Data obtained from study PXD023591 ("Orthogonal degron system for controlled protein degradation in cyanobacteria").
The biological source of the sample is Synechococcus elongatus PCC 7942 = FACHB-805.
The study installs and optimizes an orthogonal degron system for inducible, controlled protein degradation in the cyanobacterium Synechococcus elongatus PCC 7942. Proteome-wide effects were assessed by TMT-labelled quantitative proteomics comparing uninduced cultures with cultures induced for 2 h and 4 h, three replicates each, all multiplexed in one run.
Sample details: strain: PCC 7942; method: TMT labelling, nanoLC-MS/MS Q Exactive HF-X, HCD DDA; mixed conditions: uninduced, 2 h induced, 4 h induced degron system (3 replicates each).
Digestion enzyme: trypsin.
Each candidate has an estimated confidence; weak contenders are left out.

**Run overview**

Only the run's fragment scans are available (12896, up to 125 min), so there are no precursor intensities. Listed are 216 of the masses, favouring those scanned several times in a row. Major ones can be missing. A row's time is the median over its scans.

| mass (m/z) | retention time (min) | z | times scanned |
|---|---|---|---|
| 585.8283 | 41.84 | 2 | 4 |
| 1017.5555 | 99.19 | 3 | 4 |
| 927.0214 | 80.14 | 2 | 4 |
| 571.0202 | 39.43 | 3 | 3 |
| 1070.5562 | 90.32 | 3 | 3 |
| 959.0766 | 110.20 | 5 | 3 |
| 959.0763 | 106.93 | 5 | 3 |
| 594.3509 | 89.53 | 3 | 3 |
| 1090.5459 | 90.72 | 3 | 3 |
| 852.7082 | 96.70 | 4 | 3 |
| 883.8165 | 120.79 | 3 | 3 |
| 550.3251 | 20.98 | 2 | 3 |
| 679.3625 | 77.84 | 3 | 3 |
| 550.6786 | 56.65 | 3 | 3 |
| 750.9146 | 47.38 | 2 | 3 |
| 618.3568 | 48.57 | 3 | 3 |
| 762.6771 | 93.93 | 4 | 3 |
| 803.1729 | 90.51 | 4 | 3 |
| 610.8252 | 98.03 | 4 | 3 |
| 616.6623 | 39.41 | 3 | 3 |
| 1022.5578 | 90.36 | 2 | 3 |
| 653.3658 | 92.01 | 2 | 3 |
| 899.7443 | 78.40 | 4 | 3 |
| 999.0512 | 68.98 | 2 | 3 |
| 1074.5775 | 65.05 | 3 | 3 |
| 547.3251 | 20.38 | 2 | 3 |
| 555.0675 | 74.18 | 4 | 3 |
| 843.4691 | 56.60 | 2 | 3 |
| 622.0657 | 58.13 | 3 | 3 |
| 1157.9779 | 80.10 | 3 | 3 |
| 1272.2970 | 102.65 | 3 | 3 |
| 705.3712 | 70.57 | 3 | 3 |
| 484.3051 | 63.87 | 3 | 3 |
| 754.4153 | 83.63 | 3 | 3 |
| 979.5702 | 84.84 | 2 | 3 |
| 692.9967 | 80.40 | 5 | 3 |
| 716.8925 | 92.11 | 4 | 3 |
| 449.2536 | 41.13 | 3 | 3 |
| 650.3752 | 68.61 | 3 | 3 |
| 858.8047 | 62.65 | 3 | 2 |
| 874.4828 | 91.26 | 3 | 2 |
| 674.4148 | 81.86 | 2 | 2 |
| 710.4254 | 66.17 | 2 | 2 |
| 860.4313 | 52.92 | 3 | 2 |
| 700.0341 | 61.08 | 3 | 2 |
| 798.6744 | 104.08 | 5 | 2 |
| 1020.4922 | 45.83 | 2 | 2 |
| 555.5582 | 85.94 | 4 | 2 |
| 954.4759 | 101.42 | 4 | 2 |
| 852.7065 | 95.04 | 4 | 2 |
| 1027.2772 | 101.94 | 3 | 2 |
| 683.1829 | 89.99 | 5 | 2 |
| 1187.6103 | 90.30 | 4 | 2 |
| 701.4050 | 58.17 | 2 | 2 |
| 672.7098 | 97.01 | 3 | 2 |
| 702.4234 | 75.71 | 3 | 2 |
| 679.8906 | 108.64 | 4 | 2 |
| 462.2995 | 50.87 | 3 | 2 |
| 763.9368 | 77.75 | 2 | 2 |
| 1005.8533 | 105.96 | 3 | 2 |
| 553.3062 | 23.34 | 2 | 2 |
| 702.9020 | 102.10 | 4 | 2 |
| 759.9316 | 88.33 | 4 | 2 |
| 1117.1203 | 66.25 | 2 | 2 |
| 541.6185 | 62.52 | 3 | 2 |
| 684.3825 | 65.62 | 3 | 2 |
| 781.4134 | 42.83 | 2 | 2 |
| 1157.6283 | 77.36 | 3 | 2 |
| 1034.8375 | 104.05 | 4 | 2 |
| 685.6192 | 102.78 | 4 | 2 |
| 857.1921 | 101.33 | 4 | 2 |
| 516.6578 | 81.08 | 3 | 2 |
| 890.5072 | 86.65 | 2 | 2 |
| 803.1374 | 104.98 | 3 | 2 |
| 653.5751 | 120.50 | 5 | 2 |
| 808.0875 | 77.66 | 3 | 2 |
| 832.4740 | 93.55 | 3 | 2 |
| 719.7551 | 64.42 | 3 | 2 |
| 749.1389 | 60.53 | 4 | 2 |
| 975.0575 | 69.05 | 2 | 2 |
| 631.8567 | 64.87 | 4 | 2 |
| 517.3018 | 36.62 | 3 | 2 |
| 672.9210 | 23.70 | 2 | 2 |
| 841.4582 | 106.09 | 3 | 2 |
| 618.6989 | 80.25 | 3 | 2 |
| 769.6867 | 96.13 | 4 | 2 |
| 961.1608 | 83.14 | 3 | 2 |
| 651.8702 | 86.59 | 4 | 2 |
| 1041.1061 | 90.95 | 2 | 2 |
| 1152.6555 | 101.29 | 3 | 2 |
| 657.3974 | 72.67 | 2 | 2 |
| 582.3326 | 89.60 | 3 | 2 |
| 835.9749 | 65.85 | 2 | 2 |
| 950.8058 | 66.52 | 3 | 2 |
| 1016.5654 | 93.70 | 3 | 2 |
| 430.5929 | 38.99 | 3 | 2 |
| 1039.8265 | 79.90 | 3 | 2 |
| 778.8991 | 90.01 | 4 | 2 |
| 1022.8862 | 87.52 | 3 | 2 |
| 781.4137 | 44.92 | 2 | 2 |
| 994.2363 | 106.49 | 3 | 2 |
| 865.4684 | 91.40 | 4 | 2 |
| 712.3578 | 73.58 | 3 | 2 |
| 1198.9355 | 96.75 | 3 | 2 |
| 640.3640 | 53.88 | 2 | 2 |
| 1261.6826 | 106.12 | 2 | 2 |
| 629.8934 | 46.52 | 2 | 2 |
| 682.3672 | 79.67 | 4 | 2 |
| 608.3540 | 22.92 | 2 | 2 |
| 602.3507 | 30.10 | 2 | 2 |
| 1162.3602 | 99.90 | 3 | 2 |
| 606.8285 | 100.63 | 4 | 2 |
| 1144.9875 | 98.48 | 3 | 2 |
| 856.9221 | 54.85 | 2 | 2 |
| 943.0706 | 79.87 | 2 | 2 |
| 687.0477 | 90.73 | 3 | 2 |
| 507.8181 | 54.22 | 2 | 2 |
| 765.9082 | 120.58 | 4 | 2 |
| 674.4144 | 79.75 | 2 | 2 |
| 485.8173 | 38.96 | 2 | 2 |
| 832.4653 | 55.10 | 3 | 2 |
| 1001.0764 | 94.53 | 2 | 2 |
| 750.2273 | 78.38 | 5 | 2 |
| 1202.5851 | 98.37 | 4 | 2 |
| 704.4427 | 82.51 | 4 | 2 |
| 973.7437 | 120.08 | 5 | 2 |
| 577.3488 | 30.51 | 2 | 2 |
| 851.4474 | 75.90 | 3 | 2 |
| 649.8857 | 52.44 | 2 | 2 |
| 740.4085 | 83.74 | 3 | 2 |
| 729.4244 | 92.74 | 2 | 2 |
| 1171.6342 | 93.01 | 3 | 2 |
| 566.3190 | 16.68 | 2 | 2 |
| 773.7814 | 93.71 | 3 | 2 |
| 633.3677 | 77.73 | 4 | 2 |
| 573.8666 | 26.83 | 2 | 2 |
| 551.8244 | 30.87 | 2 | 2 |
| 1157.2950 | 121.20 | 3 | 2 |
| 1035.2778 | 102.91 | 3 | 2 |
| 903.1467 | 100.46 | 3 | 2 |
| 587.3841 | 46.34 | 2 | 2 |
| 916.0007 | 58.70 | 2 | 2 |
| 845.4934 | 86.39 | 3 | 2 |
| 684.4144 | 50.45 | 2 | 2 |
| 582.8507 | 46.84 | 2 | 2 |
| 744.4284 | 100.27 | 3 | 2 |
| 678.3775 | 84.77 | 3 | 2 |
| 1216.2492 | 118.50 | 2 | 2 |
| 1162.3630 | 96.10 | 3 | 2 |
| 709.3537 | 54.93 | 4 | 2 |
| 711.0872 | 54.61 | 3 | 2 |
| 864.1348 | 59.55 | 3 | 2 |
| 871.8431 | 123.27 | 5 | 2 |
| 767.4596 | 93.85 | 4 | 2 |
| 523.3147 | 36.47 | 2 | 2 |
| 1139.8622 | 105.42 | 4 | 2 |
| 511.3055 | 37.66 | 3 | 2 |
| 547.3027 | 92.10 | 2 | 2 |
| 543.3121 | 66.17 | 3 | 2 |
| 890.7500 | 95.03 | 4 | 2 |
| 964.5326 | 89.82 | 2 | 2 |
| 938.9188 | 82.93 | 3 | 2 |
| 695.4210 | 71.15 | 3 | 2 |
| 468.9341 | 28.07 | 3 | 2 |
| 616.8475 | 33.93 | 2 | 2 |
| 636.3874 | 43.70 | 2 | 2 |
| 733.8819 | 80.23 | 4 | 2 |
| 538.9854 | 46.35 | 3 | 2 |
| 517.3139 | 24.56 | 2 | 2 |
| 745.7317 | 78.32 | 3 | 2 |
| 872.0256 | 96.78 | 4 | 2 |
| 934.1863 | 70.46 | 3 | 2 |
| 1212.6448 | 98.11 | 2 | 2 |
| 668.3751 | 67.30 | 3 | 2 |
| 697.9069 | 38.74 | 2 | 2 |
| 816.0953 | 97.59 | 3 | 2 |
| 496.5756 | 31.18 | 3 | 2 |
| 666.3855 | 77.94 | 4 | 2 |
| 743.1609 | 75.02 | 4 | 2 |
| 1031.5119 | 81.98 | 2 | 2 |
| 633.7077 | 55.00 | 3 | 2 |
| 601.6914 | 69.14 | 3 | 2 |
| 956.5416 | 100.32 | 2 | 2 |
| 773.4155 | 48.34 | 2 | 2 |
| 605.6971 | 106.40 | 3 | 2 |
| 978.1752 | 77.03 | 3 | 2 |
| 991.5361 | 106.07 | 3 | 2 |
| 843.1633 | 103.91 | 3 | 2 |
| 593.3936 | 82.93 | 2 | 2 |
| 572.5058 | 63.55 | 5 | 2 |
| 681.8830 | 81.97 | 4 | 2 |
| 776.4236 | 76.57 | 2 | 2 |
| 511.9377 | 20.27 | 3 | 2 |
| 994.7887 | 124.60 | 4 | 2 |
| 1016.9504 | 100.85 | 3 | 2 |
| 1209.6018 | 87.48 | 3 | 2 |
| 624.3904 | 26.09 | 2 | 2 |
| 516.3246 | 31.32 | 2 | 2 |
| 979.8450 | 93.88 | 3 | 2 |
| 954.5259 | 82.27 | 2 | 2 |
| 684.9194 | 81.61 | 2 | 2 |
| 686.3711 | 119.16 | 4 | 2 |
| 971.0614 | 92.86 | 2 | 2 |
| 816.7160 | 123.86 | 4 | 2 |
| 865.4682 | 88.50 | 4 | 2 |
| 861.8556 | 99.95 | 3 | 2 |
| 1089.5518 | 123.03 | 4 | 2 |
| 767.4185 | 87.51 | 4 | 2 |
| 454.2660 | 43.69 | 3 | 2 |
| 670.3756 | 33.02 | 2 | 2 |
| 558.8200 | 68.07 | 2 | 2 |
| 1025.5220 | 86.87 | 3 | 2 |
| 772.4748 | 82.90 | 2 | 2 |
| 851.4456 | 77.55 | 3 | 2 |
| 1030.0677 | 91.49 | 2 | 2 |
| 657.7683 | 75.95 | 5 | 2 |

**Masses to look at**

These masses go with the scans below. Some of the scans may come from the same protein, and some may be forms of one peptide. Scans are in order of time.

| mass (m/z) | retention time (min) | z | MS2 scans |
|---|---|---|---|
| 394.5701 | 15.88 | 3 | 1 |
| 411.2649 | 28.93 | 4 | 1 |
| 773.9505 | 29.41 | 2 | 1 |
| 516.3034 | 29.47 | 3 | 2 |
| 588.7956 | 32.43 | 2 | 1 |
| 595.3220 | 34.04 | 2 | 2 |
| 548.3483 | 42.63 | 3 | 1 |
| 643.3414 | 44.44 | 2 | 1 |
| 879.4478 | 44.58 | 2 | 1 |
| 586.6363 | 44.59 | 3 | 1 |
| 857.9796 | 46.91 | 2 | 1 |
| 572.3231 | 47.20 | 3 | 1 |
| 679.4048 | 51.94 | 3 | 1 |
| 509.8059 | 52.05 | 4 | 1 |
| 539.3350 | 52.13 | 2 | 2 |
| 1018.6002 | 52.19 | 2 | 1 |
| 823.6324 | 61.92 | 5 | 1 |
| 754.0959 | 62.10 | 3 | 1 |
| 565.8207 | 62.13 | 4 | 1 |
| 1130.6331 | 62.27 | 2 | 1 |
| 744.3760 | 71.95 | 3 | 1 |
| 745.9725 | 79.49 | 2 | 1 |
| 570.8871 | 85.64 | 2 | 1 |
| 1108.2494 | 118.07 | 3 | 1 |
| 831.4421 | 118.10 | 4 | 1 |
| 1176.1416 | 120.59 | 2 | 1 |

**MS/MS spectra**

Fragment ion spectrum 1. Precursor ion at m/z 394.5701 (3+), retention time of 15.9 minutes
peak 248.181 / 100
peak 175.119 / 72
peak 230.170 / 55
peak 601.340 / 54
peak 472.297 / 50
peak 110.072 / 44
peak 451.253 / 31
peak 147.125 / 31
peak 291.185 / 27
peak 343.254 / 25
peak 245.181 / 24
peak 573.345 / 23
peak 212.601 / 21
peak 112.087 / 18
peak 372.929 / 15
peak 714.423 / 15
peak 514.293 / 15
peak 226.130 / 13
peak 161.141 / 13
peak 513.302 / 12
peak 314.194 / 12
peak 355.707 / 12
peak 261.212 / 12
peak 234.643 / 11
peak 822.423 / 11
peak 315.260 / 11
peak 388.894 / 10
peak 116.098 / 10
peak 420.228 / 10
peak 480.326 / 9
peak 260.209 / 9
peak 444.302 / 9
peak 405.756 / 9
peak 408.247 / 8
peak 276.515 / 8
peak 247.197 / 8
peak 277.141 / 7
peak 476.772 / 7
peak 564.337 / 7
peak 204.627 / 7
Fragment annotation: 175.119 y1 +R, 234.643 y3++ +HR, 291.185 y4++ +I, 355.707 y5++ +E, 420.228 y6++ +E, 343.254 b1 +[TMT6plex]-I, 472.297 b2 +E, 601.340 b3 +E, 714.423 b4 +I, 314.194 y2-NH3, 451.253 y3-NH3, 226.130 y3-NH3++, 564.337 y4-NH3, 822.423 y6-NH3, 315.260 a1, 444.302 a2, 573.345 a3, 388.894 precursor-NH3+++, 110.072 imm H, 112.087 imm R-NH3, 230.170 cleaved tag
Potential peptides:
1. [TMT6plex]-IEEIHRR (confidence 99%)
Protein: Fructose-1,6-bisphosphate aldolase (cbbA, Q8VW88)

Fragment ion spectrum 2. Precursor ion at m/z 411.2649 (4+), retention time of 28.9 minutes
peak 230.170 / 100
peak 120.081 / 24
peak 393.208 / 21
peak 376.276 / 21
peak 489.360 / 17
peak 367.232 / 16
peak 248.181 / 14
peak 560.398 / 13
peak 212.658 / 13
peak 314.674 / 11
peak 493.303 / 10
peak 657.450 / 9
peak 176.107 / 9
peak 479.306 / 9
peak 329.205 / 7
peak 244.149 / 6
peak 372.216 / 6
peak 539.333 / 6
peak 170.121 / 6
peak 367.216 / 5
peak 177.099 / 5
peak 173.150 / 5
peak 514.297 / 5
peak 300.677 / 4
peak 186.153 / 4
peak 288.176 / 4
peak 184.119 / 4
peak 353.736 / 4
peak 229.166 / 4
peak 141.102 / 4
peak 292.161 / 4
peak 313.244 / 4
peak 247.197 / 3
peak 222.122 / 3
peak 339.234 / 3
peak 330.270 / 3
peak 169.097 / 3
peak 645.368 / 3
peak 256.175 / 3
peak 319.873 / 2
Fragment annotation: 376.276 y1 +K[TMT6plex], 489.360 y2 +I, 560.398 y3 +A, 657.450 y4 +P, 367.232 b1 +[TMT6plex]-H, 184.119 b1++, 514.297 b2 +F, 314.674 b3++ +N, 493.303 b4++ +K[TMT6plex], 329.205 b4+++, 339.234 a1, 120.081 imm F, 230.170 cleaved tag
Potential peptides:
1. [TMT6plex]-HFNK[TMT6plex]PAIK[TMT6plex] (confidence 99%)
Protein: Fructose-1,6-bisphosphate aldolase (cbbA, Q8VW88)

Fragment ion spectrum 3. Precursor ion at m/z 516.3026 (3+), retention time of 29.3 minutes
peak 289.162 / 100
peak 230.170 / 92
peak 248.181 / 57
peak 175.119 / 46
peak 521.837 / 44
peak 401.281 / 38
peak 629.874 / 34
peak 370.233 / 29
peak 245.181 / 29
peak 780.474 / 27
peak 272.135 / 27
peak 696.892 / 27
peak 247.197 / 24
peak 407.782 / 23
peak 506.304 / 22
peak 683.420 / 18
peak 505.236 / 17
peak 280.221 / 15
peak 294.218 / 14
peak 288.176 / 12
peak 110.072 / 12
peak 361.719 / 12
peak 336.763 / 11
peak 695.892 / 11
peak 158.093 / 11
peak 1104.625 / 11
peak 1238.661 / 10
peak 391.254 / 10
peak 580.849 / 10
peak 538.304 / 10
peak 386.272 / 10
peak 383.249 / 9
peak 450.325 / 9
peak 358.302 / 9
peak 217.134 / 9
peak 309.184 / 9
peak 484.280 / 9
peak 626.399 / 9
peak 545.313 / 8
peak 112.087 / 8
Fragment annotation: 175.119 y1 +R, 289.162 y2 +N, 505.236 y4 +TD, 294.218 b1++ +[TMT6plex]-K[TMT6plex], 407.782 b3++ +IN, 521.837 b5++ +ID, 629.874 b7++ +TD, 158.093 y1-NH3, 272.135 y2-NH3, 112.087 imm R-NH3, 230.170 cleaved tag
Potential peptides:
1. [TMT6plex]-K[TMT6plex]INIDTDNR (confidence 99%)
Protein: Fructose-1,6-bisphosphate aldolase (cbbA, Q8VW88)

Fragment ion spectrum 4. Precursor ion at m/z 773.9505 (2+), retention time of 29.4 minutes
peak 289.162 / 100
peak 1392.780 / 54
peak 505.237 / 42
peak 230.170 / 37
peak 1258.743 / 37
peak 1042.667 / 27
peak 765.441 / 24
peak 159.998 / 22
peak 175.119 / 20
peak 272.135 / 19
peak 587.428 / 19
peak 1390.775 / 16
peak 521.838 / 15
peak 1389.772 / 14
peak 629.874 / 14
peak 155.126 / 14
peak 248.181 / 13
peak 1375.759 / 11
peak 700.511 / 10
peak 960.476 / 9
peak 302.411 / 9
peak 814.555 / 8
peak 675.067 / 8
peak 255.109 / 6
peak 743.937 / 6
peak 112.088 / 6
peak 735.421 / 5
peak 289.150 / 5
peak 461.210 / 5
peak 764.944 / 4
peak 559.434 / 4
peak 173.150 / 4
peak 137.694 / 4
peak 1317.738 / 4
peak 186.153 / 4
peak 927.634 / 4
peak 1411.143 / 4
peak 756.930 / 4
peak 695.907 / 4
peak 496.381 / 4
The same neutral mass as scan 3, at another charge and at about the same time. Recurring here: that scan's b5++, b7++, y1, y2 and y4.
Fragment annotation: 175.119 y1 +R, 289.162 y2 +N, 505.237 y4 +TD, 960.476 y8, 587.428 b1 +[TMT6plex]-K[TMT6plex], 700.511 b2 +I, 814.555 b3 +N, 927.634 b4 +I, 1042.667 b5 +D, 521.838 b5++, 1258.743 b7 +TD, 629.874 b7++, 272.135 y2-NH3, 559.434 a1, 764.944 precursor-H2O++, 765.441 precursor-NH3++, 112.088 imm R-NH3, 230.170 cleaved tag
Potential peptides:
1. [TMT6plex]-K[TMT6plex]INIDTDNR (confidence 99%)
Protein: Fructose-1,6-bisphosphate aldolase (cbbA, Q8VW88)

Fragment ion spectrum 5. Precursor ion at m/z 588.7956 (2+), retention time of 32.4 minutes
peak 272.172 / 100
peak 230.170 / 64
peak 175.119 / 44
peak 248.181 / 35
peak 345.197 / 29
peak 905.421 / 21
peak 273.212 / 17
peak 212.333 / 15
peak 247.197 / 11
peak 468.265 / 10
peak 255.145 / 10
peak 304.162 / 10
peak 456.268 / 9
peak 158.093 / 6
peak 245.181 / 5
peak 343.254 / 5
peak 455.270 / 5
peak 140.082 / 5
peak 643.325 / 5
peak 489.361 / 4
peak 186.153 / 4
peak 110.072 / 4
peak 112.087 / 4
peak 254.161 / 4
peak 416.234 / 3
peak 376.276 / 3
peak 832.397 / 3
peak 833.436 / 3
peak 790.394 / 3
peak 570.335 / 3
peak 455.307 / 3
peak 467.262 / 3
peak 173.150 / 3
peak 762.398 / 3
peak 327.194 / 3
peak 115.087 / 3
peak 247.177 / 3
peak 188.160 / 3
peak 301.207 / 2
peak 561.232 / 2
Fragment annotation: 175.119 y1 +R, 272.172 y2 +P, 832.397 y7, 345.197 b1 +[TMT6plex]-D, 643.325 b4 +PSN, 790.394 b5 +F, 905.421 b6 +D, 158.093 y1-NH3, 254.161 y2-H2O, 255.145 y2-NH3, 762.398 a5, 561.232 internal-PSNFD, 112.087 imm R-NH3, 230.170 cleaved tag
Potential peptides:
1. [TMT6plex]-DPSNFDPR (confidence 99%)
Protein: Fructose-1,6-bisphosphate aldolase (cbbA, Q8VW88)

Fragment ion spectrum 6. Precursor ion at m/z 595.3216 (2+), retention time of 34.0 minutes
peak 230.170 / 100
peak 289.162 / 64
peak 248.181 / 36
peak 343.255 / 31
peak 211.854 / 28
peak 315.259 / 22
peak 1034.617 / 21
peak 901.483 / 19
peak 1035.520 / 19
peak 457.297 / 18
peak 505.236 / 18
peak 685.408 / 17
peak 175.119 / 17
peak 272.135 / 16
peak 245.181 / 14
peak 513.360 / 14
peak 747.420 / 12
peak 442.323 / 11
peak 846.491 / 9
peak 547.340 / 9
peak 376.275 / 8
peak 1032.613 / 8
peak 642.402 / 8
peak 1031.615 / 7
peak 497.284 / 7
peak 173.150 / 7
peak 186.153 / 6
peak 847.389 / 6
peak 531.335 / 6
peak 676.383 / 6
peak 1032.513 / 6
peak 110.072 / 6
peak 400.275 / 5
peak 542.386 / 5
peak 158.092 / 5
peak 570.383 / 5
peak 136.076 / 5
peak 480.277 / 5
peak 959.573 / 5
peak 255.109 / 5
Compared with scan 3, the neutral mass is about 357.26 Da lighter. Shared peaks include that scan's y1, y2 and y4.
Fragment annotation: 175.119 y1 +R, 289.162 y2 +N, 505.236 y4 +TD, 847.389 y7 +NID, 343.255 b1 +[TMT6plex]-I, 457.297 b2 +N, 570.383 b3 +I, 685.408 b4 +D, 901.483 b6 +TD, 158.092 y1-NH3, 272.135 y2-NH3, 315.259 a1, 542.386 a3, 230.170 cleaved tag
Potential peptides:
1. [TMT6plex]-INIDTDNR (confidence 99%)
Protein: Fructose-1,6-bisphosphate aldolase (cbbA, Q8VW88)
Probable second peptide in the scan: [TMT6plex]-LVAEGNK[TMT6plex] [z=2] - 376.275 y1, 442.323 b2, 513.360 b3, 547.340 y3, 642.402 b4, 676.383 y4, 747.420 y5, 846.491 y6

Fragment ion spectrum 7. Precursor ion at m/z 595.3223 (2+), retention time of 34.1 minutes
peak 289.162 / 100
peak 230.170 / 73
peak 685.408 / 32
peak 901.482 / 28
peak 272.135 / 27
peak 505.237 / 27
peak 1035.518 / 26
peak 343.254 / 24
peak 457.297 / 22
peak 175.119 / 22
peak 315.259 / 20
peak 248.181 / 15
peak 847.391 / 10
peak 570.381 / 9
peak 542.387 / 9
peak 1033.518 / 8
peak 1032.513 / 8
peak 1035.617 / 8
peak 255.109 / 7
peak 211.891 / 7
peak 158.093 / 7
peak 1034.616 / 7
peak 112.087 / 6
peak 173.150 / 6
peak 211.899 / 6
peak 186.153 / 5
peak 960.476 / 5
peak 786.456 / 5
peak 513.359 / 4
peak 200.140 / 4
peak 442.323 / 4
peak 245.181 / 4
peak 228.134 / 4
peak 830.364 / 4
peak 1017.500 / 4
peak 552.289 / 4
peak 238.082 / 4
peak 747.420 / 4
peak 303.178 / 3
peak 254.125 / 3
The same precursor as scan 6 and at about the same time. The peaks in common include scan 6's b2, b3, b4, b6, y1, y2, y4 and y7.
Fragment annotation: 175.119 y1 +R, 289.162 y2 +N, 505.237 y4 +TD, 847.391 y7 +NID, 343.254 b1 +[TMT6plex]-I, 457.297 b2 +N, 570.381 b3 +I, 685.408 b4 +D, 786.456 b5 +T, 901.482 b6 +D, 158.093 y1-NH3, 272.135 y2-NH3, 830.364 y7-NH3, 315.259 a1, 542.387 a3, 200.140 internal-NI-CO, 228.134 internal-NI, 112.087 imm R-NH3, 230.170 cleaved tag
Potential peptides:
1. [TMT6plex]-INIDTDNR (confidence 99%)
Protein: Fructose-1,6-bisphosphate aldolase (cbbA, Q8VW88)

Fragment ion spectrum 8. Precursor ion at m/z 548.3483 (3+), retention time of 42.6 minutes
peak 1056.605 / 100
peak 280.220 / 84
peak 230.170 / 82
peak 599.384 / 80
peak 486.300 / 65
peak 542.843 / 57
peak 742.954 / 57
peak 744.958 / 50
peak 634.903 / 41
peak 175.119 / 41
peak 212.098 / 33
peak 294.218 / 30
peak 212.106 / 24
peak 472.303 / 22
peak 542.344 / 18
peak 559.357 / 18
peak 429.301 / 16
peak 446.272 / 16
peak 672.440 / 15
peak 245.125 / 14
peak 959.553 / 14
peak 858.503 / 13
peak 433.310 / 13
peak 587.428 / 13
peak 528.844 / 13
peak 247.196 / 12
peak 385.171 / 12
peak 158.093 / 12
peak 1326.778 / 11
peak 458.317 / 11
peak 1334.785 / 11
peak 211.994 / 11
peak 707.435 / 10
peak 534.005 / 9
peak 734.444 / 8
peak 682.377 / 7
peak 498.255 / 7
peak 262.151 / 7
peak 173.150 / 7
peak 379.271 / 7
Fragment annotation: 175.119 y1 +R, 262.151 y2 +S, 446.272 y4 +AI, 559.357 y5 +L, 672.440 y6 +I, 858.503 y8 +GE, 959.553 y9 +T, 1056.605 y10 +P, 587.428 b1 +[TMT6plex]-K[TMT6plex], 294.218 b1++, 486.300 b5++, 542.843 b6++ +I, 599.384 b7++ +L, 634.903 b8++ +A, 158.093 y1-NH3, 245.125 y2-NH3, 542.344 precursor-H2O+++, 385.171 internal-PTGE, 498.255 internal-PTGEI, 230.170 cleaved tag
Potential peptides:
1. [TMT6plex]-K[TMT6plex]PTGEILAISR (confidence 99%)
Protein: Fructose-1,6-bisphosphate aldolase (cbbA, Q8VW88)

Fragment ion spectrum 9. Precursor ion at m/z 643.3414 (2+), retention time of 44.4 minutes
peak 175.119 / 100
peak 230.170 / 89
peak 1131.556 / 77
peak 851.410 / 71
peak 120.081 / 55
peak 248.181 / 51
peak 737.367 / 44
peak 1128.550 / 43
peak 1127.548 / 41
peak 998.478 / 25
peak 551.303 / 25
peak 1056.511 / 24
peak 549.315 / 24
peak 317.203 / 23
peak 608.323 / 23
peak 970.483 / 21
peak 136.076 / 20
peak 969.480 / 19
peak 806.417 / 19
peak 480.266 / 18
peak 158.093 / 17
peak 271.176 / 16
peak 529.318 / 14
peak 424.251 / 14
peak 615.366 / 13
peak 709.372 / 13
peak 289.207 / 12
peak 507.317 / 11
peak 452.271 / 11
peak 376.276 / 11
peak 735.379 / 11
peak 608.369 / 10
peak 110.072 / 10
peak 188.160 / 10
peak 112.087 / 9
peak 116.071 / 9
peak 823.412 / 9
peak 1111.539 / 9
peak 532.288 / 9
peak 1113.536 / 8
Fragment annotation: 175.119 y1 +R, 549.315 y4 +NFL, 735.379 y6 +GE, 806.417 y7 +A, 969.480 y8 +Y, 317.203 b1 +[TMT6plex]-S, 480.266 b2 +Y, 551.303 b3 +A, 608.323 b4 +G, 737.367 b5 +E, 851.410 b6 +N, 998.478 b7 +F, 158.093 y1-NH3, 271.176 y2-NH3, 532.288 y4-NH3, 289.207 a1, 452.271 a2, 709.372 a5, 823.412 a6, 970.483 a7, 112.087 imm R-NH3, 120.081 imm F, 136.076 imm Y, 230.170 cleaved tag
Potential peptides:
1. [TMT6plex]-SYAGENFLR (confidence 99%)
Protein: Fructose-1,6-bisphosphate aldolase (cbbA, Q8VW88)

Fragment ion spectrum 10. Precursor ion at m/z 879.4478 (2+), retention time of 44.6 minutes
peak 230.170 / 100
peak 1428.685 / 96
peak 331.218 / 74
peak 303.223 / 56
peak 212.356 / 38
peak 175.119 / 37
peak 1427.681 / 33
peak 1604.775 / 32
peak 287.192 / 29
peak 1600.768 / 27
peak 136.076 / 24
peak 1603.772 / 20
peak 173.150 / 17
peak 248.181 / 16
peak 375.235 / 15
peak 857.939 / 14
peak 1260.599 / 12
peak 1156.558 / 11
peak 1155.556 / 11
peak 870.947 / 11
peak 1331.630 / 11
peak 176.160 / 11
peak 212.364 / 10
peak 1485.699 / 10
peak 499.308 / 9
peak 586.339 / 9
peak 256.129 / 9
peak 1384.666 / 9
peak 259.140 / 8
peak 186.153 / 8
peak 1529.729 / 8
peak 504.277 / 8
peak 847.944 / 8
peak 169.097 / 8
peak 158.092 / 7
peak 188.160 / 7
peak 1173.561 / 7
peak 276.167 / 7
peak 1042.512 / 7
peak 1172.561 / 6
Fragment annotation: 175.119 y1 +R, 276.167 y2 +T, 375.235 y3 +V, 504.277 y4 +E, 1172.561 y9, 1427.681 y12 +PAS, 331.218 b1 +[TMT6plex]-T, 499.308 b3 +PA, 586.339 b4 +S, 1155.556 b8, 158.092 y1-NH3, 259.140 y2-NH3, 303.223 a1, 256.129 internal-PAS, 136.076 imm Y, 230.170 cleaved tag, 1156.558 b8 iso1, 1173.561 y9 iso1
Potential peptides:
1. [TMT6plex]-TPASYEYNVEVTR (confidence 99%)
Protein: Fructose-1,6-bisphosphate aldolase (cbbA, Q8VW88)

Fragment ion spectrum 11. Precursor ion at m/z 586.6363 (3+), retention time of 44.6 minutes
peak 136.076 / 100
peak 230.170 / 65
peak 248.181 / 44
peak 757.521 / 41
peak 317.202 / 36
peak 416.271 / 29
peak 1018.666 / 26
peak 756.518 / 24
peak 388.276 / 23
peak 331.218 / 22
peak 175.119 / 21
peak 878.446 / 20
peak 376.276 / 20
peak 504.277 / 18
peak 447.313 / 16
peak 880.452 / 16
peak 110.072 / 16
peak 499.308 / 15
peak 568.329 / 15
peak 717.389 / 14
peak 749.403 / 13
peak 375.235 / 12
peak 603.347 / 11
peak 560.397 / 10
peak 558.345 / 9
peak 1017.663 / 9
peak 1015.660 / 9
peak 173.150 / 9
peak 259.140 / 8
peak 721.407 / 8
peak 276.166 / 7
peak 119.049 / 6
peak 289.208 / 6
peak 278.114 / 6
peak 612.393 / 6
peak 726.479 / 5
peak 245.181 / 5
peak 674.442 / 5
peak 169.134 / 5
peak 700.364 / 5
The same neutral mass as scan 10, in a different charge state and at about the same time. Recurring here: that scan's b1, b3, y1, y2, y3 and y4.
Fragment annotation: 175.119 y1 +R, 276.166 y2 +T, 375.235 y3 +V, 504.277 y4 +E, 603.347 y5 +V, 717.389 y6 +N, 880.452 y7 +Y, 331.218 b1 +[TMT6plex]-T, 499.308 b3 +PA, 749.403 b5 +SY, 878.446 b6 +E, 259.140 y2-NH3, 700.364 y6-NH3, 568.329 b4-H2O, 721.407 a5, 278.114 internal-YN, 136.076 imm Y, 230.170 cleaved tag
Potential peptides:
1. [TMT6plex]-TPASYEYNVEVTR (confidence 99%)
Protein: Fructose-1,6-bisphosphate aldolase (cbbA, Q8VW88)

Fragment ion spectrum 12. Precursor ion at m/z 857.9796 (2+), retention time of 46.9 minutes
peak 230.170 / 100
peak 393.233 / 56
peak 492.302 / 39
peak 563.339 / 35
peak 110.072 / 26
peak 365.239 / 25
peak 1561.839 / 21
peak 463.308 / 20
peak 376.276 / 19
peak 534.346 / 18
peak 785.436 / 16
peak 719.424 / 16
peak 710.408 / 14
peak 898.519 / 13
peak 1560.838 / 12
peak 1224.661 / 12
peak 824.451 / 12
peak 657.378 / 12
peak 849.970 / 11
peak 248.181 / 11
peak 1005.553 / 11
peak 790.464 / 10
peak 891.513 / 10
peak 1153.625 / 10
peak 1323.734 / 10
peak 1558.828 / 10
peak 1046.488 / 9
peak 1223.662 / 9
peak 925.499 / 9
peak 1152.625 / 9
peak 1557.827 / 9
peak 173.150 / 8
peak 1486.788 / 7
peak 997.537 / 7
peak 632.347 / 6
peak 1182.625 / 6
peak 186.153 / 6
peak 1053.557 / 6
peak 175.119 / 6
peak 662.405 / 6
Fragment annotation: 376.276 y1 +K[TMT6plex], 463.308 y2 +S, 534.346 y3 +A, 662.405 y4 +Q, 719.424 y5 +G, 790.464 y6 +A, 891.513 y7 +T, 1005.553 y8 +N, 1152.625 y9 +F, 1223.662 y10 +A, 393.233 b1 +[TMT6plex]-Y, 492.302 b2 +V, 563.339 b3 +A, 710.408 b4 +F, 824.451 b5 +N, 925.499 b6 +T, 1053.557 b8 +AG, 365.239 a1, 230.170 cleaved tag, 1153.625 y9 iso1, 1224.661 y10 iso1
Potential peptides:
1. [TMT6plex]-YVAFNTAGQASK[TMT6plex] (confidence 99%)
Protein: Fructose-1,6-bisphosphate aldolase (cbbA, Q8VW88)

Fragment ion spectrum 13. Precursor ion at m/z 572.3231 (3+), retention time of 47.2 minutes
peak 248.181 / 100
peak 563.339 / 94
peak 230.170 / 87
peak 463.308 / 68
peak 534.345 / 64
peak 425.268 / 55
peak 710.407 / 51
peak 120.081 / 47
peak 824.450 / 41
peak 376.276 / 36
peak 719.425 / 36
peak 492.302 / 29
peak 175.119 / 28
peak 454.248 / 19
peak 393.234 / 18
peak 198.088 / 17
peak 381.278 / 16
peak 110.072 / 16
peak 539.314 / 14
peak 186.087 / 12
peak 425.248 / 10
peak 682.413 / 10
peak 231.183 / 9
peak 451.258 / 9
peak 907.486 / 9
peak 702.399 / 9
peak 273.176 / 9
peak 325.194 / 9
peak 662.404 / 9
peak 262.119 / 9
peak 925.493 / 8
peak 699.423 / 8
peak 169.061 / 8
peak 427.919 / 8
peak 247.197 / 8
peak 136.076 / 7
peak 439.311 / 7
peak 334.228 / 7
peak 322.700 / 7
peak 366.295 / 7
Same neutral mass as scan 12, at another charge and at about the same time. Recurring here: that scan's b4, b5, b6, y1, y2, y3, y4 and y5.
Fragment annotation: 376.276 y1 +K[TMT6plex], 463.308 y2 +S, 534.345 y3 +A, 662.404 y4 +Q, 719.425 y5 +G, 393.234 b1 +[TMT6plex]-Y, 492.302 b2 +V, 563.339 b3 +A, 710.407 b4 +F, 824.450 b5 +N, 925.493 b6 +T, 322.700 y4-H2O++, 702.399 y5-NH3, 907.486 b6-H2O, 682.413 a4, 186.087 internal-GQ, 262.119 internal-FN, 120.081 imm F, 136.076 imm Y, 230.170 cleaved tag
Potential peptides:
1. [TMT6plex]-YVAFNTAGQASK[TMT6plex] (confidence 99%)
Protein: Fructose-1,6-bisphosphate aldolase (cbbA, Q8VW88)

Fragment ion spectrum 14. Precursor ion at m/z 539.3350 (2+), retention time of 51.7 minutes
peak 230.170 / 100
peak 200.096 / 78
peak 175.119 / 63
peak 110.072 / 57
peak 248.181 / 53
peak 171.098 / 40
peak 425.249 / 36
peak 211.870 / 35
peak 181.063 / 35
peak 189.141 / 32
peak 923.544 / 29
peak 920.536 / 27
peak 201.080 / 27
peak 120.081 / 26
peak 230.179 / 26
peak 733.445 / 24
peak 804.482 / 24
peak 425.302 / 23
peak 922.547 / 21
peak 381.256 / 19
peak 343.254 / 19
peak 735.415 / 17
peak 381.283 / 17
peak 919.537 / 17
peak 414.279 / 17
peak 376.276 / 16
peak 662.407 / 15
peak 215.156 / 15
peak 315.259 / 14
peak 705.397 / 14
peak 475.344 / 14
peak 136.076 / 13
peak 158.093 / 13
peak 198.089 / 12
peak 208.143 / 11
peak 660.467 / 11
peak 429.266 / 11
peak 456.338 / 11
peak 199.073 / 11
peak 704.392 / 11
Fragment annotation: 175.119 y1 +R, 735.415 y7, 343.254 b1 +[TMT6plex]-L, 662.407 b4 +AFT, 733.445 b5 +A, 804.482 b6 +A, 158.093 y1-NH3, 315.259 a1, 120.081 imm F, 230.170 cleaved tag
Potential peptides:
1. [TMT6plex]-LAFTAAVR (confidence 99%)
Protein: Fructose-1,6-bisphosphate aldolase (cbbA, Q8VW88)

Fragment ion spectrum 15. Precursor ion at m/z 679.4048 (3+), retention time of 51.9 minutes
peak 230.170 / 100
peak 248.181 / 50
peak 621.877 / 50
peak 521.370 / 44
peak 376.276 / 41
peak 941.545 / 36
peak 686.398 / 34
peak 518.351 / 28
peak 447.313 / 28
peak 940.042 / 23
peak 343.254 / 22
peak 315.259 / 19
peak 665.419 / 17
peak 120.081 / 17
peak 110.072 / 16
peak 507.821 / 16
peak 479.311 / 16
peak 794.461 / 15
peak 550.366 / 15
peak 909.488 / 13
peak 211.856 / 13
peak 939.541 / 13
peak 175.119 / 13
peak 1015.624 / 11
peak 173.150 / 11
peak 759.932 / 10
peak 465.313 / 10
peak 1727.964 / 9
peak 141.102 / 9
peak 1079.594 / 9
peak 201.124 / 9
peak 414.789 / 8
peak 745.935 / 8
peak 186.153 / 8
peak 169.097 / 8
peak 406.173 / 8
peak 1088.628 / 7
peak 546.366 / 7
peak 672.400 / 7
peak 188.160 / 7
Fragment annotation: 376.276 y1 +K[TMT6plex], 447.313 y2 +A, 518.351 y3 +A, 665.419 y4 +F, 794.461 y5 +E, 909.488 y6 +D, 1079.594 y8 +GL, 343.254 b1 +[TMT6plex]-I, 414.789 b3++ +K[TMT6plex]Q, 479.311 b4++ +E, 507.821 b5++ +G, 621.877 b7++ +LD, 686.398 b8++ +E, 759.932 b9++ +F, 315.259 a1, 120.081 imm F, 230.170 cleaved tag
Potential peptides:
1. [TMT6plex]-IK[TMT6plex]QEGLDEFAAK[TMT6plex] (confidence 99%)
Protein: Fructose-1,6-bisphosphate aldolase (cbbA, Q8VW88)

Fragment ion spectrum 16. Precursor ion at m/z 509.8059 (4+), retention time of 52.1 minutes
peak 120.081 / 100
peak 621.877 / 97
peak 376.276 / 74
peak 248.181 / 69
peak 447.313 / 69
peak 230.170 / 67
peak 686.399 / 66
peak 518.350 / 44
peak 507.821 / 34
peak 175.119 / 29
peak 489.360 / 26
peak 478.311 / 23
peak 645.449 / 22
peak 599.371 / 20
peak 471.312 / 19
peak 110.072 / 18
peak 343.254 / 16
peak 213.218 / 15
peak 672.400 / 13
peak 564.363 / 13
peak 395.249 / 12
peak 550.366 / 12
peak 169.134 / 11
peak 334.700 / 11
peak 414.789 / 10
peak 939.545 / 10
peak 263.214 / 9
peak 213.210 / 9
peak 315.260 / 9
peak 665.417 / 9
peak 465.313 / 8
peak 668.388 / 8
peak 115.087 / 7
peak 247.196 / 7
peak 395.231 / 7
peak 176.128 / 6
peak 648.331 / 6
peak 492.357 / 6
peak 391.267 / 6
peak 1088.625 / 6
The same neutral mass as scan 15, at another charge and at about the same time. The peaks in common include scan 15's b3++, b5++, b7++, b8++, y1, y2, y3 and y4.
Fragment annotation: 376.276 y1 +K[TMT6plex], 447.313 y2 +A, 518.350 y3 +A, 665.417 y4 +F, 343.254 b1 +[TMT6plex]-I, 414.789 b3++ +K[TMT6plex]Q, 507.821 b5++ +EG, 564.363 b6++ +L, 621.877 b7++ +D, 686.399 b8++ +E, 315.260 a1, 120.081 imm F, 230.170 cleaved tag
Potential peptides:
1. [TMT6plex]-IK[TMT6plex]QEGLDEFAAK[TMT6plex] (confidence 98%)
Protein: Fructose-1,6-bisphosphate aldolase (cbbA, Q8VW88)

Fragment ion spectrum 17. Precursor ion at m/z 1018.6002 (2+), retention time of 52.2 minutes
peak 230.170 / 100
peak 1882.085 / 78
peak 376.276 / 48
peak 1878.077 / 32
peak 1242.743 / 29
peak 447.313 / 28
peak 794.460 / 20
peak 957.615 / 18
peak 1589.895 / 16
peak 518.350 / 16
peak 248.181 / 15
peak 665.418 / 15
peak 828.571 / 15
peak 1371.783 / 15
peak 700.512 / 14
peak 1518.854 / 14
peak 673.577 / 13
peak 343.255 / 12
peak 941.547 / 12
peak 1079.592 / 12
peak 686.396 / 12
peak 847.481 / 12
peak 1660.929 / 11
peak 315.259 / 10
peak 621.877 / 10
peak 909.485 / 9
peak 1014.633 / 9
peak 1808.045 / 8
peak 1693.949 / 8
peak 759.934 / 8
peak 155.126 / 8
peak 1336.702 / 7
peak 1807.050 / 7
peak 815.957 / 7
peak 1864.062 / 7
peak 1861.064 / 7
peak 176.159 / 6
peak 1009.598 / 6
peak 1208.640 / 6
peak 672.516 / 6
Same neutral mass as scan 15, in a different charge state and at about the same time. Recurring here: that scan's b9++, y1, y2, y3, y4, y5, y6 and y8.
Fragment annotation: 376.276 y1 +K[TMT6plex], 447.313 y2 +A, 518.350 y3 +A, 665.418 y4 +F, 794.460 y5 +E, 909.485 y6 +D, 1079.592 y8 +GL, 1208.640 y9 +E, 1336.702 y10 +Q, 1693.949 y11 +K[TMT6plex], 847.481 y11++, 343.255 b1 +[TMT6plex]-I, 700.512 b2 +K[TMT6plex], 828.571 b3 +Q, 957.615 b4 +E, 1014.633 b5 +G, 1242.743 b7 +LD, 621.877 b7++, 1371.783 b8 +E, 686.396 b8++, 1518.854 b9 +F, 759.934 b9++, 1589.895 b10 +A, 1660.929 b11 +A, 315.259 a1, 672.516 a2, 1009.598 precursor-H2O++, 230.170 cleaved tag
Potential peptides:
1. [TMT6plex]-IK[TMT6plex]QEGLDEFAAK[TMT6plex] (confidence 99%)
Protein: Fructose-1,6-bisphosphate aldolase (cbbA, Q8VW88)

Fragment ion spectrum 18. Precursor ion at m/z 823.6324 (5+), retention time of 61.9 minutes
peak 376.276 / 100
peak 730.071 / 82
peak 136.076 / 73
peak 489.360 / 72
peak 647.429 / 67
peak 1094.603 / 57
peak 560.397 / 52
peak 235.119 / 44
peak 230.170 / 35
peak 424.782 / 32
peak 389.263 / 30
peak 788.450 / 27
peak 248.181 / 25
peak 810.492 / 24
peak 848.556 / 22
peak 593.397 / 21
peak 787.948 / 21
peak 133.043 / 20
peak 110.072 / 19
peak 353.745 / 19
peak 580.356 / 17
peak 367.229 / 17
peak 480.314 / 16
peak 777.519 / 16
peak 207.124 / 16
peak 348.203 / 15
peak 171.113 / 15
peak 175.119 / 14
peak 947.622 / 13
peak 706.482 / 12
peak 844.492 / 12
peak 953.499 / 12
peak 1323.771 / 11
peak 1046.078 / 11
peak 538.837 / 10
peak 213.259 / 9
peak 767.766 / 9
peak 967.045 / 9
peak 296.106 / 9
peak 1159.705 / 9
Fragment annotation: 376.276 y1 +K[TMT6plex], 489.360 y2 +I, 560.397 y3 +A, 647.429 y4 +S, 810.492 y5 +Y, 367.229 b1 +[TMT6plex]-H, 480.314 b2 +L, 593.397 b3 +I, 706.482 b4 +L, 353.745 b4++, 777.519 b5 +A, 389.263 b5++, 848.556 b6 +A, 424.782 b6++, 947.622 b7 +V, 538.837 b8++ +E, 787.948 b12++, 844.492 b13++ +I, 953.499 y6-NH3, 1159.705 b9-H2O, 580.356 b9-H2O++, 171.113 internal-AV, 207.124 internal-PH-CO, 235.119 internal-PH, 348.203 internal-PHI, 110.072 imm H, 133.043 imm C(cam), 136.076 imm Y, 230.170 cleaved tag, 788.450 b12++ iso1
Potential peptides:
1. [TMT6plex]-HLILAAVETYPHIPIAMHQDHGNSPATC[Carbamidomethyl]YSAIK[TMT6plex] (confidence 90%)
Protein: Fructose-1,6-bisphosphate aldolase (cbbA, Q8VW88)

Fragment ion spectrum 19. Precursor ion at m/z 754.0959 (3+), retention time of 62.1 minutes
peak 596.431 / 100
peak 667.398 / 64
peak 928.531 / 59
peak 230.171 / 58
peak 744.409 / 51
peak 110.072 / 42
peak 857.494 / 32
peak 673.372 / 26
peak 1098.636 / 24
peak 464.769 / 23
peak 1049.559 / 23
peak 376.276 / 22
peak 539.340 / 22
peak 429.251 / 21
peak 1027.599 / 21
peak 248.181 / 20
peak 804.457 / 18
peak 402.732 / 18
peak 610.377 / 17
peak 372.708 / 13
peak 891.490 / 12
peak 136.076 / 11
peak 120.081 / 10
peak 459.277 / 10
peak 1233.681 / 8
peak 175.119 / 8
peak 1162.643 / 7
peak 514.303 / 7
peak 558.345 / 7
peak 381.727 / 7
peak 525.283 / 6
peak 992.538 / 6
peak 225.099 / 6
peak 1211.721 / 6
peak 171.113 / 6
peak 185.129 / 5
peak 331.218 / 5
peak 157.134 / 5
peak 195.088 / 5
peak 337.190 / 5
Fragment annotation: 376.276 y1 +K[TMT6plex], 539.340 y2 +Y, 610.377 y3 +A, 667.398 y4 +G, 804.457 y5 +H, 402.732 y5++, 891.490 y6 +S, 992.538 y7 +T, 1049.559 y8 +G, 525.283 y8++, 1162.643 y9 +I, 1233.681 y10 +A, 331.218 b1 +[TMT6plex]-T, 459.277 b2 +Q, 558.345 b3 +V, 673.372 b4 +D, 744.409 b5 +A, 857.494 b6 +L, 928.531 b7 +A, 1027.599 b8 +V, 1098.636 b9 +A, 1211.721 b10 +I, 157.134 internal-AL-CO, 171.113 internal-AV, 185.129 internal-AL, 195.088 internal-HG, 225.099 internal-SH, 110.072 imm H, 136.076 imm Y, 230.171 cleaved tag
Potential peptides:
1. [TMT6plex]-TQVDALAVAIGTSHGAYK[TMT6plex] (confidence 99%)
Protein: Fructose-1,6-bisphosphate aldolase (cbbA, Q8VW88)

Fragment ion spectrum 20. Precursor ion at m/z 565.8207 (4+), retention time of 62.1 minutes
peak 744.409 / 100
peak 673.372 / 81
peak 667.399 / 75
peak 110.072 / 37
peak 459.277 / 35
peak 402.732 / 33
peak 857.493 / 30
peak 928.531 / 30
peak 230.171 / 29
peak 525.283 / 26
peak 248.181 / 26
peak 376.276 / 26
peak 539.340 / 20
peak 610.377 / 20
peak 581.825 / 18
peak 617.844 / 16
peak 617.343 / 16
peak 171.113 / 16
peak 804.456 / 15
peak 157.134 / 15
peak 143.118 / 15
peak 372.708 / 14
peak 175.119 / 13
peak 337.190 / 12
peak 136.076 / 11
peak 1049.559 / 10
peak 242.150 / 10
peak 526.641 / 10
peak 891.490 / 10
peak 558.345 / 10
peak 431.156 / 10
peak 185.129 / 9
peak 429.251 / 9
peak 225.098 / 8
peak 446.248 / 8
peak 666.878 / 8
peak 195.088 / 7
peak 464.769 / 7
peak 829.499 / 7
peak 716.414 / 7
The same neutral mass as scan 19, in a different charge state and at about the same time. The peaks in common include that scan's y2, y3, y4, y5, y5++, y6, y8 and y8++.
Fragment annotation: 376.276 y1 +K[TMT6plex], 539.340 y2 +Y, 610.377 y3 +A, 667.399 y4 +G, 804.456 y5 +H, 402.732 y5++, 891.490 y6 +S, 446.248 y6++, 1049.559 y8 +GT, 525.283 y8++, 581.825 y9++ +I, 617.343 y10++ +A, 666.878 y11++ +V, 459.277 b2 +[TMT6plex]-TQ, 558.345 b3 +V, 673.372 b4 +D, 744.409 b5 +A, 857.493 b6 +L, 928.531 b7 +A, 716.414 a5, 829.499 a6, 143.118 internal-AV-CO, 157.134 internal-AL-CO, 171.113 internal-AV, 185.129 internal-AL, 195.088 internal-HG, 225.098 internal-SH, 242.150 internal-AVA, 110.072 imm H, 136.076 imm Y, 230.171 cleaved tag, 617.844 y10++ iso1
Potential peptides:
1. [TMT6plex]-TQVDALAVAIGTSHGAYK[TMT6plex] (confidence 99%)
Protein: Fructose-1,6-bisphosphate aldolase (cbbA, Q8VW88)

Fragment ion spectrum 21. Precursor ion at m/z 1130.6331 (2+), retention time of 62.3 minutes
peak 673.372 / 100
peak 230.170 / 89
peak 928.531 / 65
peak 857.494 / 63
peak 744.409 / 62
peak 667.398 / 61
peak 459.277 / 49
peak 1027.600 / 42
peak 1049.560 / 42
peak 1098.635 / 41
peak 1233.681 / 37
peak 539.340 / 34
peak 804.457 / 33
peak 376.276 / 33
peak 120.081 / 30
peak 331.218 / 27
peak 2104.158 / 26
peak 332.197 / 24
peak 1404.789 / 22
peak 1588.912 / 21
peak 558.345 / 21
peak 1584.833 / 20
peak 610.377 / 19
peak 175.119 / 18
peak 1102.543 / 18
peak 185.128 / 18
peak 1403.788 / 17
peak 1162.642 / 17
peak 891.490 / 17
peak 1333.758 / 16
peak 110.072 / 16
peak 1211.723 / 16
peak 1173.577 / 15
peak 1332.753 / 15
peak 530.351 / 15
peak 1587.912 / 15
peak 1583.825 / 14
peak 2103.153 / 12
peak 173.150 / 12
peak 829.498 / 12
The same neutral mass as scan 20, at another charge and at about the same time. The peaks in common include that scan's b7, y1, y2, y3, y4, y5, y6 and y8.
Fragment annotation: 376.276 y1 +K[TMT6plex], 539.340 y2 +Y, 610.377 y3 +A, 667.398 y4 +G, 804.457 y5 +H, 891.490 y6 +S, 1049.560 y8 +GT, 1162.642 y9 +I, 1233.681 y10 +A, 1332.753 y11 +V, 1403.788 y12 +A, 1587.912 y14 +AL, 331.218 b1 +[TMT6plex]-T, 459.277 b2 +Q, 558.345 b3 +V, 673.372 b4 +D, 744.409 b5 +A, 857.494 b6 +L, 928.531 b7 +A, 1027.600 b8 +V, 1098.635 b9 +A, 1211.723 b10 +I, 530.351 a3, 829.498 a6, 185.128 internal-AL, 110.072 imm H, 230.170 cleaved tag, 1333.758 y11 iso1, 1404.789 y12 iso1, 1588.912 y14 iso1
Potential peptides:
1. [TMT6plex]-TQVDALAVAIGTSHGAYK[TMT6plex] (confidence 99%)
Protein: Fructose-1,6-bisphosphate aldolase (cbbA, Q8VW88)

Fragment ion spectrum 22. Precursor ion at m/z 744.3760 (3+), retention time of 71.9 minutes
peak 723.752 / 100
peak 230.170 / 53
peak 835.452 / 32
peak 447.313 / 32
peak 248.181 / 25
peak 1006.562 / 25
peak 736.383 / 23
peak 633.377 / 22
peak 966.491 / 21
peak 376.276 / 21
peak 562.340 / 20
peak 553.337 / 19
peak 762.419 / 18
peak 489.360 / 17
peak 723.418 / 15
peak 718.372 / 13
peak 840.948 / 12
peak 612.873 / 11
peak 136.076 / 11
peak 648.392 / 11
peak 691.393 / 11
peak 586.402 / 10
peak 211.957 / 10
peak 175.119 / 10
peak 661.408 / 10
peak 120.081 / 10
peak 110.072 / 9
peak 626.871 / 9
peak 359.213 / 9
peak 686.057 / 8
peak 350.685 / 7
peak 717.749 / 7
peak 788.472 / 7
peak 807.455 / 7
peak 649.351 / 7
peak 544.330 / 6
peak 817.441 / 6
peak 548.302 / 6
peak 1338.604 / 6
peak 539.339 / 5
Fragment annotation: 376.276 y1 +K[TMT6plex], 447.313 y2 +A, 562.340 y3 +D, 633.377 y4 +A, 762.419 y5 +E, 548.302 b3 +[TMT6plex]-NGF, 649.351 b4 +T, 736.383 b5 +S, 835.452 b6 +V, 966.491 b7 +M, 544.330 y3-H2O, 718.372 b5-H2O, 817.441 b6-H2O, 1338.604 b11-H2O, 807.455 a6, 120.081 imm F, 230.170 cleaved tag
Potential peptides:
1. [TMT6plex]-NGFTSVMMDGSLEADAK[TMT6plex] (confidence 99%)
Protein: Fructose-1,6-bisphosphate aldolase (cbbA, Q8VW88)

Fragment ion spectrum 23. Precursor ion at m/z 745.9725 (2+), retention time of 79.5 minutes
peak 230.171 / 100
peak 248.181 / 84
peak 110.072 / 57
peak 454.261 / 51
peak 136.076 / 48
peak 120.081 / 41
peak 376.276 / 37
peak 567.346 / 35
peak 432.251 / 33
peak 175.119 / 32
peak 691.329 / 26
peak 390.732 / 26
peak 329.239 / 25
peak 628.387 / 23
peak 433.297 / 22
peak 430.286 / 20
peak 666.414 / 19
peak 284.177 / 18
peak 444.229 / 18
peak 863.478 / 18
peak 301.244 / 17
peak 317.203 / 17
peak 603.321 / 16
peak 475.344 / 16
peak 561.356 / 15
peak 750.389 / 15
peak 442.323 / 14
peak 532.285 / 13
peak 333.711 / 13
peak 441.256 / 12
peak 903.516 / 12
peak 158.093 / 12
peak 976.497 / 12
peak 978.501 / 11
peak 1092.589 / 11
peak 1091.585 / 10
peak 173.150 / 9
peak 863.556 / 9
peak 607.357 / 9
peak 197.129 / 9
Fragment annotation: 376.276 y1 +K[TMT6plex], 475.344 y2 +V, 863.556 y6, 329.239 b1 +[TMT6plex]-V, 442.323 b2 +L, 628.387 b4 +AD, 903.516 b7 +FGA, 301.244 a1, 120.081 imm F, 230.171 cleaved tag
Potential peptides:
1. [TMT6plex]-VLADFGAIVK[TMT6plex] (confidence 99%)
Protein: Glycine--tRNA ligase beta subunit (glyS, Q31SB9)

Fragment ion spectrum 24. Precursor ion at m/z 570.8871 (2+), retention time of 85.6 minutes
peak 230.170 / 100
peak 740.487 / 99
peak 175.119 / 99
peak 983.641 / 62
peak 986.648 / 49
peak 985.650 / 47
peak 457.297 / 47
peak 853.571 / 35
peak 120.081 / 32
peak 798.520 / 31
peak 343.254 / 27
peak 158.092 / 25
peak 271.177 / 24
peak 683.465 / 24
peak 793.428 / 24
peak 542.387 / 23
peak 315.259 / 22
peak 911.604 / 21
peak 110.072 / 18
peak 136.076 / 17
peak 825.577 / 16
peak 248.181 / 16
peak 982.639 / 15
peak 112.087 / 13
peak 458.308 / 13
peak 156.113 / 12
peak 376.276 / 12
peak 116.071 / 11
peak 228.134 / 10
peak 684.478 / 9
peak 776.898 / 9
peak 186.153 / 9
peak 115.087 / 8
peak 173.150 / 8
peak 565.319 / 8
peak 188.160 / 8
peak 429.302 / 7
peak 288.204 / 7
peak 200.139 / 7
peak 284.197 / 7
Fragment annotation: 175.119 y1 +R, 288.204 y2 +L, 458.308 y4 +GL, 684.478 y6 +LL, 798.520 y7 +N, 343.254 b1 +[TMT6plex]-L, 457.297 b2 +N, 683.465 b4 +LL, 740.487 b5 +G, 853.571 b6 +L, 158.092 y1-NH3, 271.177 y2-NH3, 315.259 a1, 429.302 a2, 542.387 a3, 825.577 a6, 200.139 internal-NL-CO, 228.134 internal-NL, 284.197 internal-LLG, 112.087 imm R-NH3, 230.170 cleaved tag
Potential peptides:
1. [TMT6plex]-LNLLGLLR (confidence 99%)
Protein: Glycine--tRNA ligase beta subunit (glyS, Q31SB9)

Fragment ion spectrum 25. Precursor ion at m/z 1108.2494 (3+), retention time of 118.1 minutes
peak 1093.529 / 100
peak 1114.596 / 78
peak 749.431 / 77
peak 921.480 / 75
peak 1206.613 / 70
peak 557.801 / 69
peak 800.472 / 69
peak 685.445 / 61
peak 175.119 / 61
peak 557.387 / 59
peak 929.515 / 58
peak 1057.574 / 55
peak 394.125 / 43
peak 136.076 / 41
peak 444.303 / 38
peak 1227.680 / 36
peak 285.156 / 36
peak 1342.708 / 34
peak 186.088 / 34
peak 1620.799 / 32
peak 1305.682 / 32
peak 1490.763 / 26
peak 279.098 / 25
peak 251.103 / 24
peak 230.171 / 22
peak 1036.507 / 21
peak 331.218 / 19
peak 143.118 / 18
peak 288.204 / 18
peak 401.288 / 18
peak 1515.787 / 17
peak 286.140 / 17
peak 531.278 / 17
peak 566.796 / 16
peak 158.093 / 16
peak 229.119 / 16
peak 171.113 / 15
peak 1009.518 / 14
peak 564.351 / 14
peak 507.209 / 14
Fragment annotation: 175.119 y1 +R, 288.204 y2 +L, 401.288 y3 +L, 564.351 y4 +Y, 749.431 y6 +AN, 921.480 y8 +GD, 1036.507 y9 +D, 1093.529 y10 +G, 1206.613 y11 +L, 1305.682 y12 +V, 1490.763 y14 +NA, 331.218 b1 +[TMT6plex]-T, 444.303 b2 +L, 557.387 b3 +L, 685.445 b4 +Q, 800.472 b5 +D, 929.515 b6 +E, 1057.574 b7 +Q, 1114.596 b8 +G, 1227.680 b9 +I, 1342.708 b10 +D, 1620.799 b12 +YD, 158.093 y1-NH3, 143.118 internal-GI-CO, 171.113 internal-GI, 186.088 internal-QG, 229.119 internal-ID, 251.103 internal-DY-CO, 279.098 internal-DY, 285.156 internal-VNA, 286.140 internal-GID, 394.125 internal-DYD, 507.209 internal-IDYD, 136.076 imm Y, 230.171 cleaved tag
Potential peptides:
1. [TMT6plex]-TLLQDEQGIDYDLVNAVLGDGDANYLLR (confidence 90%)
Protein: Glycine--tRNA ligase beta subunit (glyS, Q31SB9)

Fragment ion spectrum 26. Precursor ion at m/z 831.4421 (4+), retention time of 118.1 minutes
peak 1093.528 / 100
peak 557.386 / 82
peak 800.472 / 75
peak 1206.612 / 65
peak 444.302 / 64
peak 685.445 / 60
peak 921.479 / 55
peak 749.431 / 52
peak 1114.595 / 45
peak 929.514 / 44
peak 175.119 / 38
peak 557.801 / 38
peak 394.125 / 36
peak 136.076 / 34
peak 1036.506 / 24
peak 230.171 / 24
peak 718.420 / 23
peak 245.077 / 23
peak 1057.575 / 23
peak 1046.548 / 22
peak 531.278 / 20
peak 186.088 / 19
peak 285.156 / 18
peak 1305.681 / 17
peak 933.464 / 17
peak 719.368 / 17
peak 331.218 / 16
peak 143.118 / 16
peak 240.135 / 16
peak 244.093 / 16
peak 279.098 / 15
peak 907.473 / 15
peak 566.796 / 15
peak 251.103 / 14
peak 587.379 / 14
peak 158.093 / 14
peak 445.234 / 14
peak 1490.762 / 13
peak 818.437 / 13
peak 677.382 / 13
The same neutral mass as scan 25, in a different charge state and at about the same time. Shared peaks include that scan's y1, y6, y8, y9, y10, y11, y12 and y14.
Fragment annotation: 175.119 y1 +R, 749.431 y6, 921.479 y8 +GD, 1036.506 y9 +D, 1093.528 y10 +G, 1206.612 y11 +L, 1305.681 y12 +V, 1490.762 y14 +NA, 331.218 b1 +[TMT6plex]-T, 444.302 b2 +L, 557.386 b3 +L, 685.445 b4 +Q, 800.472 b5 +D, 929.514 b6 +E, 1057.575 b7 +Q, 1114.595 b8 +G, 158.093 y1-NH3, 186.088 internal-QG, 244.093 internal-QD, 245.077 internal-DE, 251.103 internal-DY-CO, 279.098 internal-DY, 285.156 internal-VNA, 394.125 internal-DYD, 136.076 imm Y, 230.171 cleaved tag
Potential peptides:
1. [TMT6plex]-TLLQDEQGIDYDLVNAVLGDGDANYLLR (confidence 90%)
Protein: Glycine--tRNA ligase beta subunit (glyS, Q31SB9)

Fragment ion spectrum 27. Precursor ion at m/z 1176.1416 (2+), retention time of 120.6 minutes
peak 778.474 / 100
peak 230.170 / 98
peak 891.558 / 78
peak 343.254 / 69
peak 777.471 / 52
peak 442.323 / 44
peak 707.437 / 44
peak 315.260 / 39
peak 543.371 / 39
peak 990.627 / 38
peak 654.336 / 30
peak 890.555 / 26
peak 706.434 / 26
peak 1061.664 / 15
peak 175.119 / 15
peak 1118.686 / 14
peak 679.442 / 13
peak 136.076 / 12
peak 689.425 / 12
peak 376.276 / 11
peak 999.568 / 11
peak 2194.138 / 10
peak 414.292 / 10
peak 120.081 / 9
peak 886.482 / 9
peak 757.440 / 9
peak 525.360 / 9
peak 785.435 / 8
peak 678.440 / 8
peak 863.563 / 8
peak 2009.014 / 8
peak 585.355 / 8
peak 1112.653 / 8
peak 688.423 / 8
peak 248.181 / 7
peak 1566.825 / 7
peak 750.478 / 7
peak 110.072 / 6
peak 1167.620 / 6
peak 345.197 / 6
Fragment annotation: 175.119 y1 +R, 654.336 y5, 1566.825 y13, 2009.014 y18, 343.254 b1 +[TMT6plex]-L, 414.292 b2 +A, 585.355 b4 +GN, 785.435 b6 +AE, 886.482 b7 +T, 999.568 b8 +L, 1112.653 b9 +I, 315.260 a1, 757.440 a6, 1167.620 precursor-NH3++, 120.081 imm F, 230.170 cleaved tag
Potential peptides:
1. [TMT6plex]-LAGNAETLIQQLTDFFGQR (confidence 90%)
Protein: Glycine--tRNA ligase beta subunit (glyS, Q31SB9)

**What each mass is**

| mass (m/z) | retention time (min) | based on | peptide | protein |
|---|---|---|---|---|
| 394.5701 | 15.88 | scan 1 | [TMT6plex]-IEEIHRR | cbbA |
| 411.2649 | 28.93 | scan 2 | [TMT6plex]-HFNK[TMT6plex]PAIK[TMT6plex] | cbbA |
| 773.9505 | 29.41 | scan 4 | [TMT6plex]-K[TMT6plex]INIDTDNR | cbbA |
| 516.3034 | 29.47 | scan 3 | [TMT6plex]-K[TMT6plex]INIDTDNR | cbbA |
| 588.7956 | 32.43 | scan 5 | [TMT6plex]-DPSNFDPR | cbbA |
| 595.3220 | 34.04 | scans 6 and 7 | [TMT6plex]-INIDTDNR | cbbA |
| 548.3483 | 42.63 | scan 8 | [TMT6plex]-K[TMT6plex]PTGEILAISR | cbbA |
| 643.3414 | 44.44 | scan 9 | [TMT6plex]-SYAGENFLR | cbbA |
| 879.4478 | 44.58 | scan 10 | [TMT6plex]-TPASYEYNVEVTR | cbbA |
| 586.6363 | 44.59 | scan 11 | [TMT6plex]-TPASYEYNVEVTR | cbbA |
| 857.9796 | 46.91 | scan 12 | [TMT6plex]-YVAFNTAGQASK[TMT6plex] | cbbA |
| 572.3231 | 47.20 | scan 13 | [TMT6plex]-YVAFNTAGQASK[TMT6plex] | cbbA |
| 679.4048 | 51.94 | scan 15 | [TMT6plex]-IK[TMT6plex]QEGLDEFAAK[TMT6plex] | cbbA |
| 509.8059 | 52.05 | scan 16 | [TMT6plex]-IK[TMT6plex]QEGLDEFAAK[TMT6plex] | cbbA |
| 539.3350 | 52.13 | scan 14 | [TMT6plex]-LAFTAAVR | cbbA |
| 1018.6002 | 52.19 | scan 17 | [TMT6plex]-IK[TMT6plex]QEGLDEFAAK[TMT6plex] | cbbA |
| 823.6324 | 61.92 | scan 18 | [TMT6plex]-HLILAAVETYPHIPIAMHQDHGNSPATC[Carbamidomethyl]YSAIK[TMT6plex] | cbbA |
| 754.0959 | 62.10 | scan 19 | [TMT6plex]-TQVDALAVAIGTSHGAYK[TMT6plex] | cbbA |
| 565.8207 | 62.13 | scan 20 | [TMT6plex]-TQVDALAVAIGTSHGAYK[TMT6plex] | cbbA |
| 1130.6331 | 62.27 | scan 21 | [TMT6plex]-TQVDALAVAIGTSHGAYK[TMT6plex] | cbbA |
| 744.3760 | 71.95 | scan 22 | [TMT6plex]-NGFTSVMMDGSLEADAK[TMT6plex] | cbbA |
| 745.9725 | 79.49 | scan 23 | [TMT6plex]-VLADFGAIVK[TMT6plex] | glyS |
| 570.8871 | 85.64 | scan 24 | [TMT6plex]-LNLLGLLR | glyS |
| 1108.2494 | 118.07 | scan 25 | [TMT6plex]-TLLQDEQGIDYDLVNAVLGDGDANYLLR | glyS |
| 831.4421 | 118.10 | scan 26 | [TMT6plex]-TLLQDEQGIDYDLVNAVLGDGDANYLLR | glyS |
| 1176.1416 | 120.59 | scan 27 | [TMT6plex]-LAGNAETLIQQLTDFFGQR | glyS |

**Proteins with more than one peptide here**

- Scans 1, 2, 3, 4, 5, 6, 7, 8, 9, 10, 11, 12, 13, 14, 15, 16, 17, 18, 19, 20, 21 and 22: 14 peptides of Fructose-1,6-bisphosphate aldolase (cbbA, Q8VW88). These scans cover residues 55-126, 185-202, 206-223, 273-289, 295-310 and 320-343 of its 357 residues.
- Scans 23, 24, 25, 26 and 27: 4 peptides of Glycine--tRNA ligase beta subunit (glyS, Q31SB9). These scans cover residues 532-550, 553-580, 705-712 and 717-726 of its 728 residues.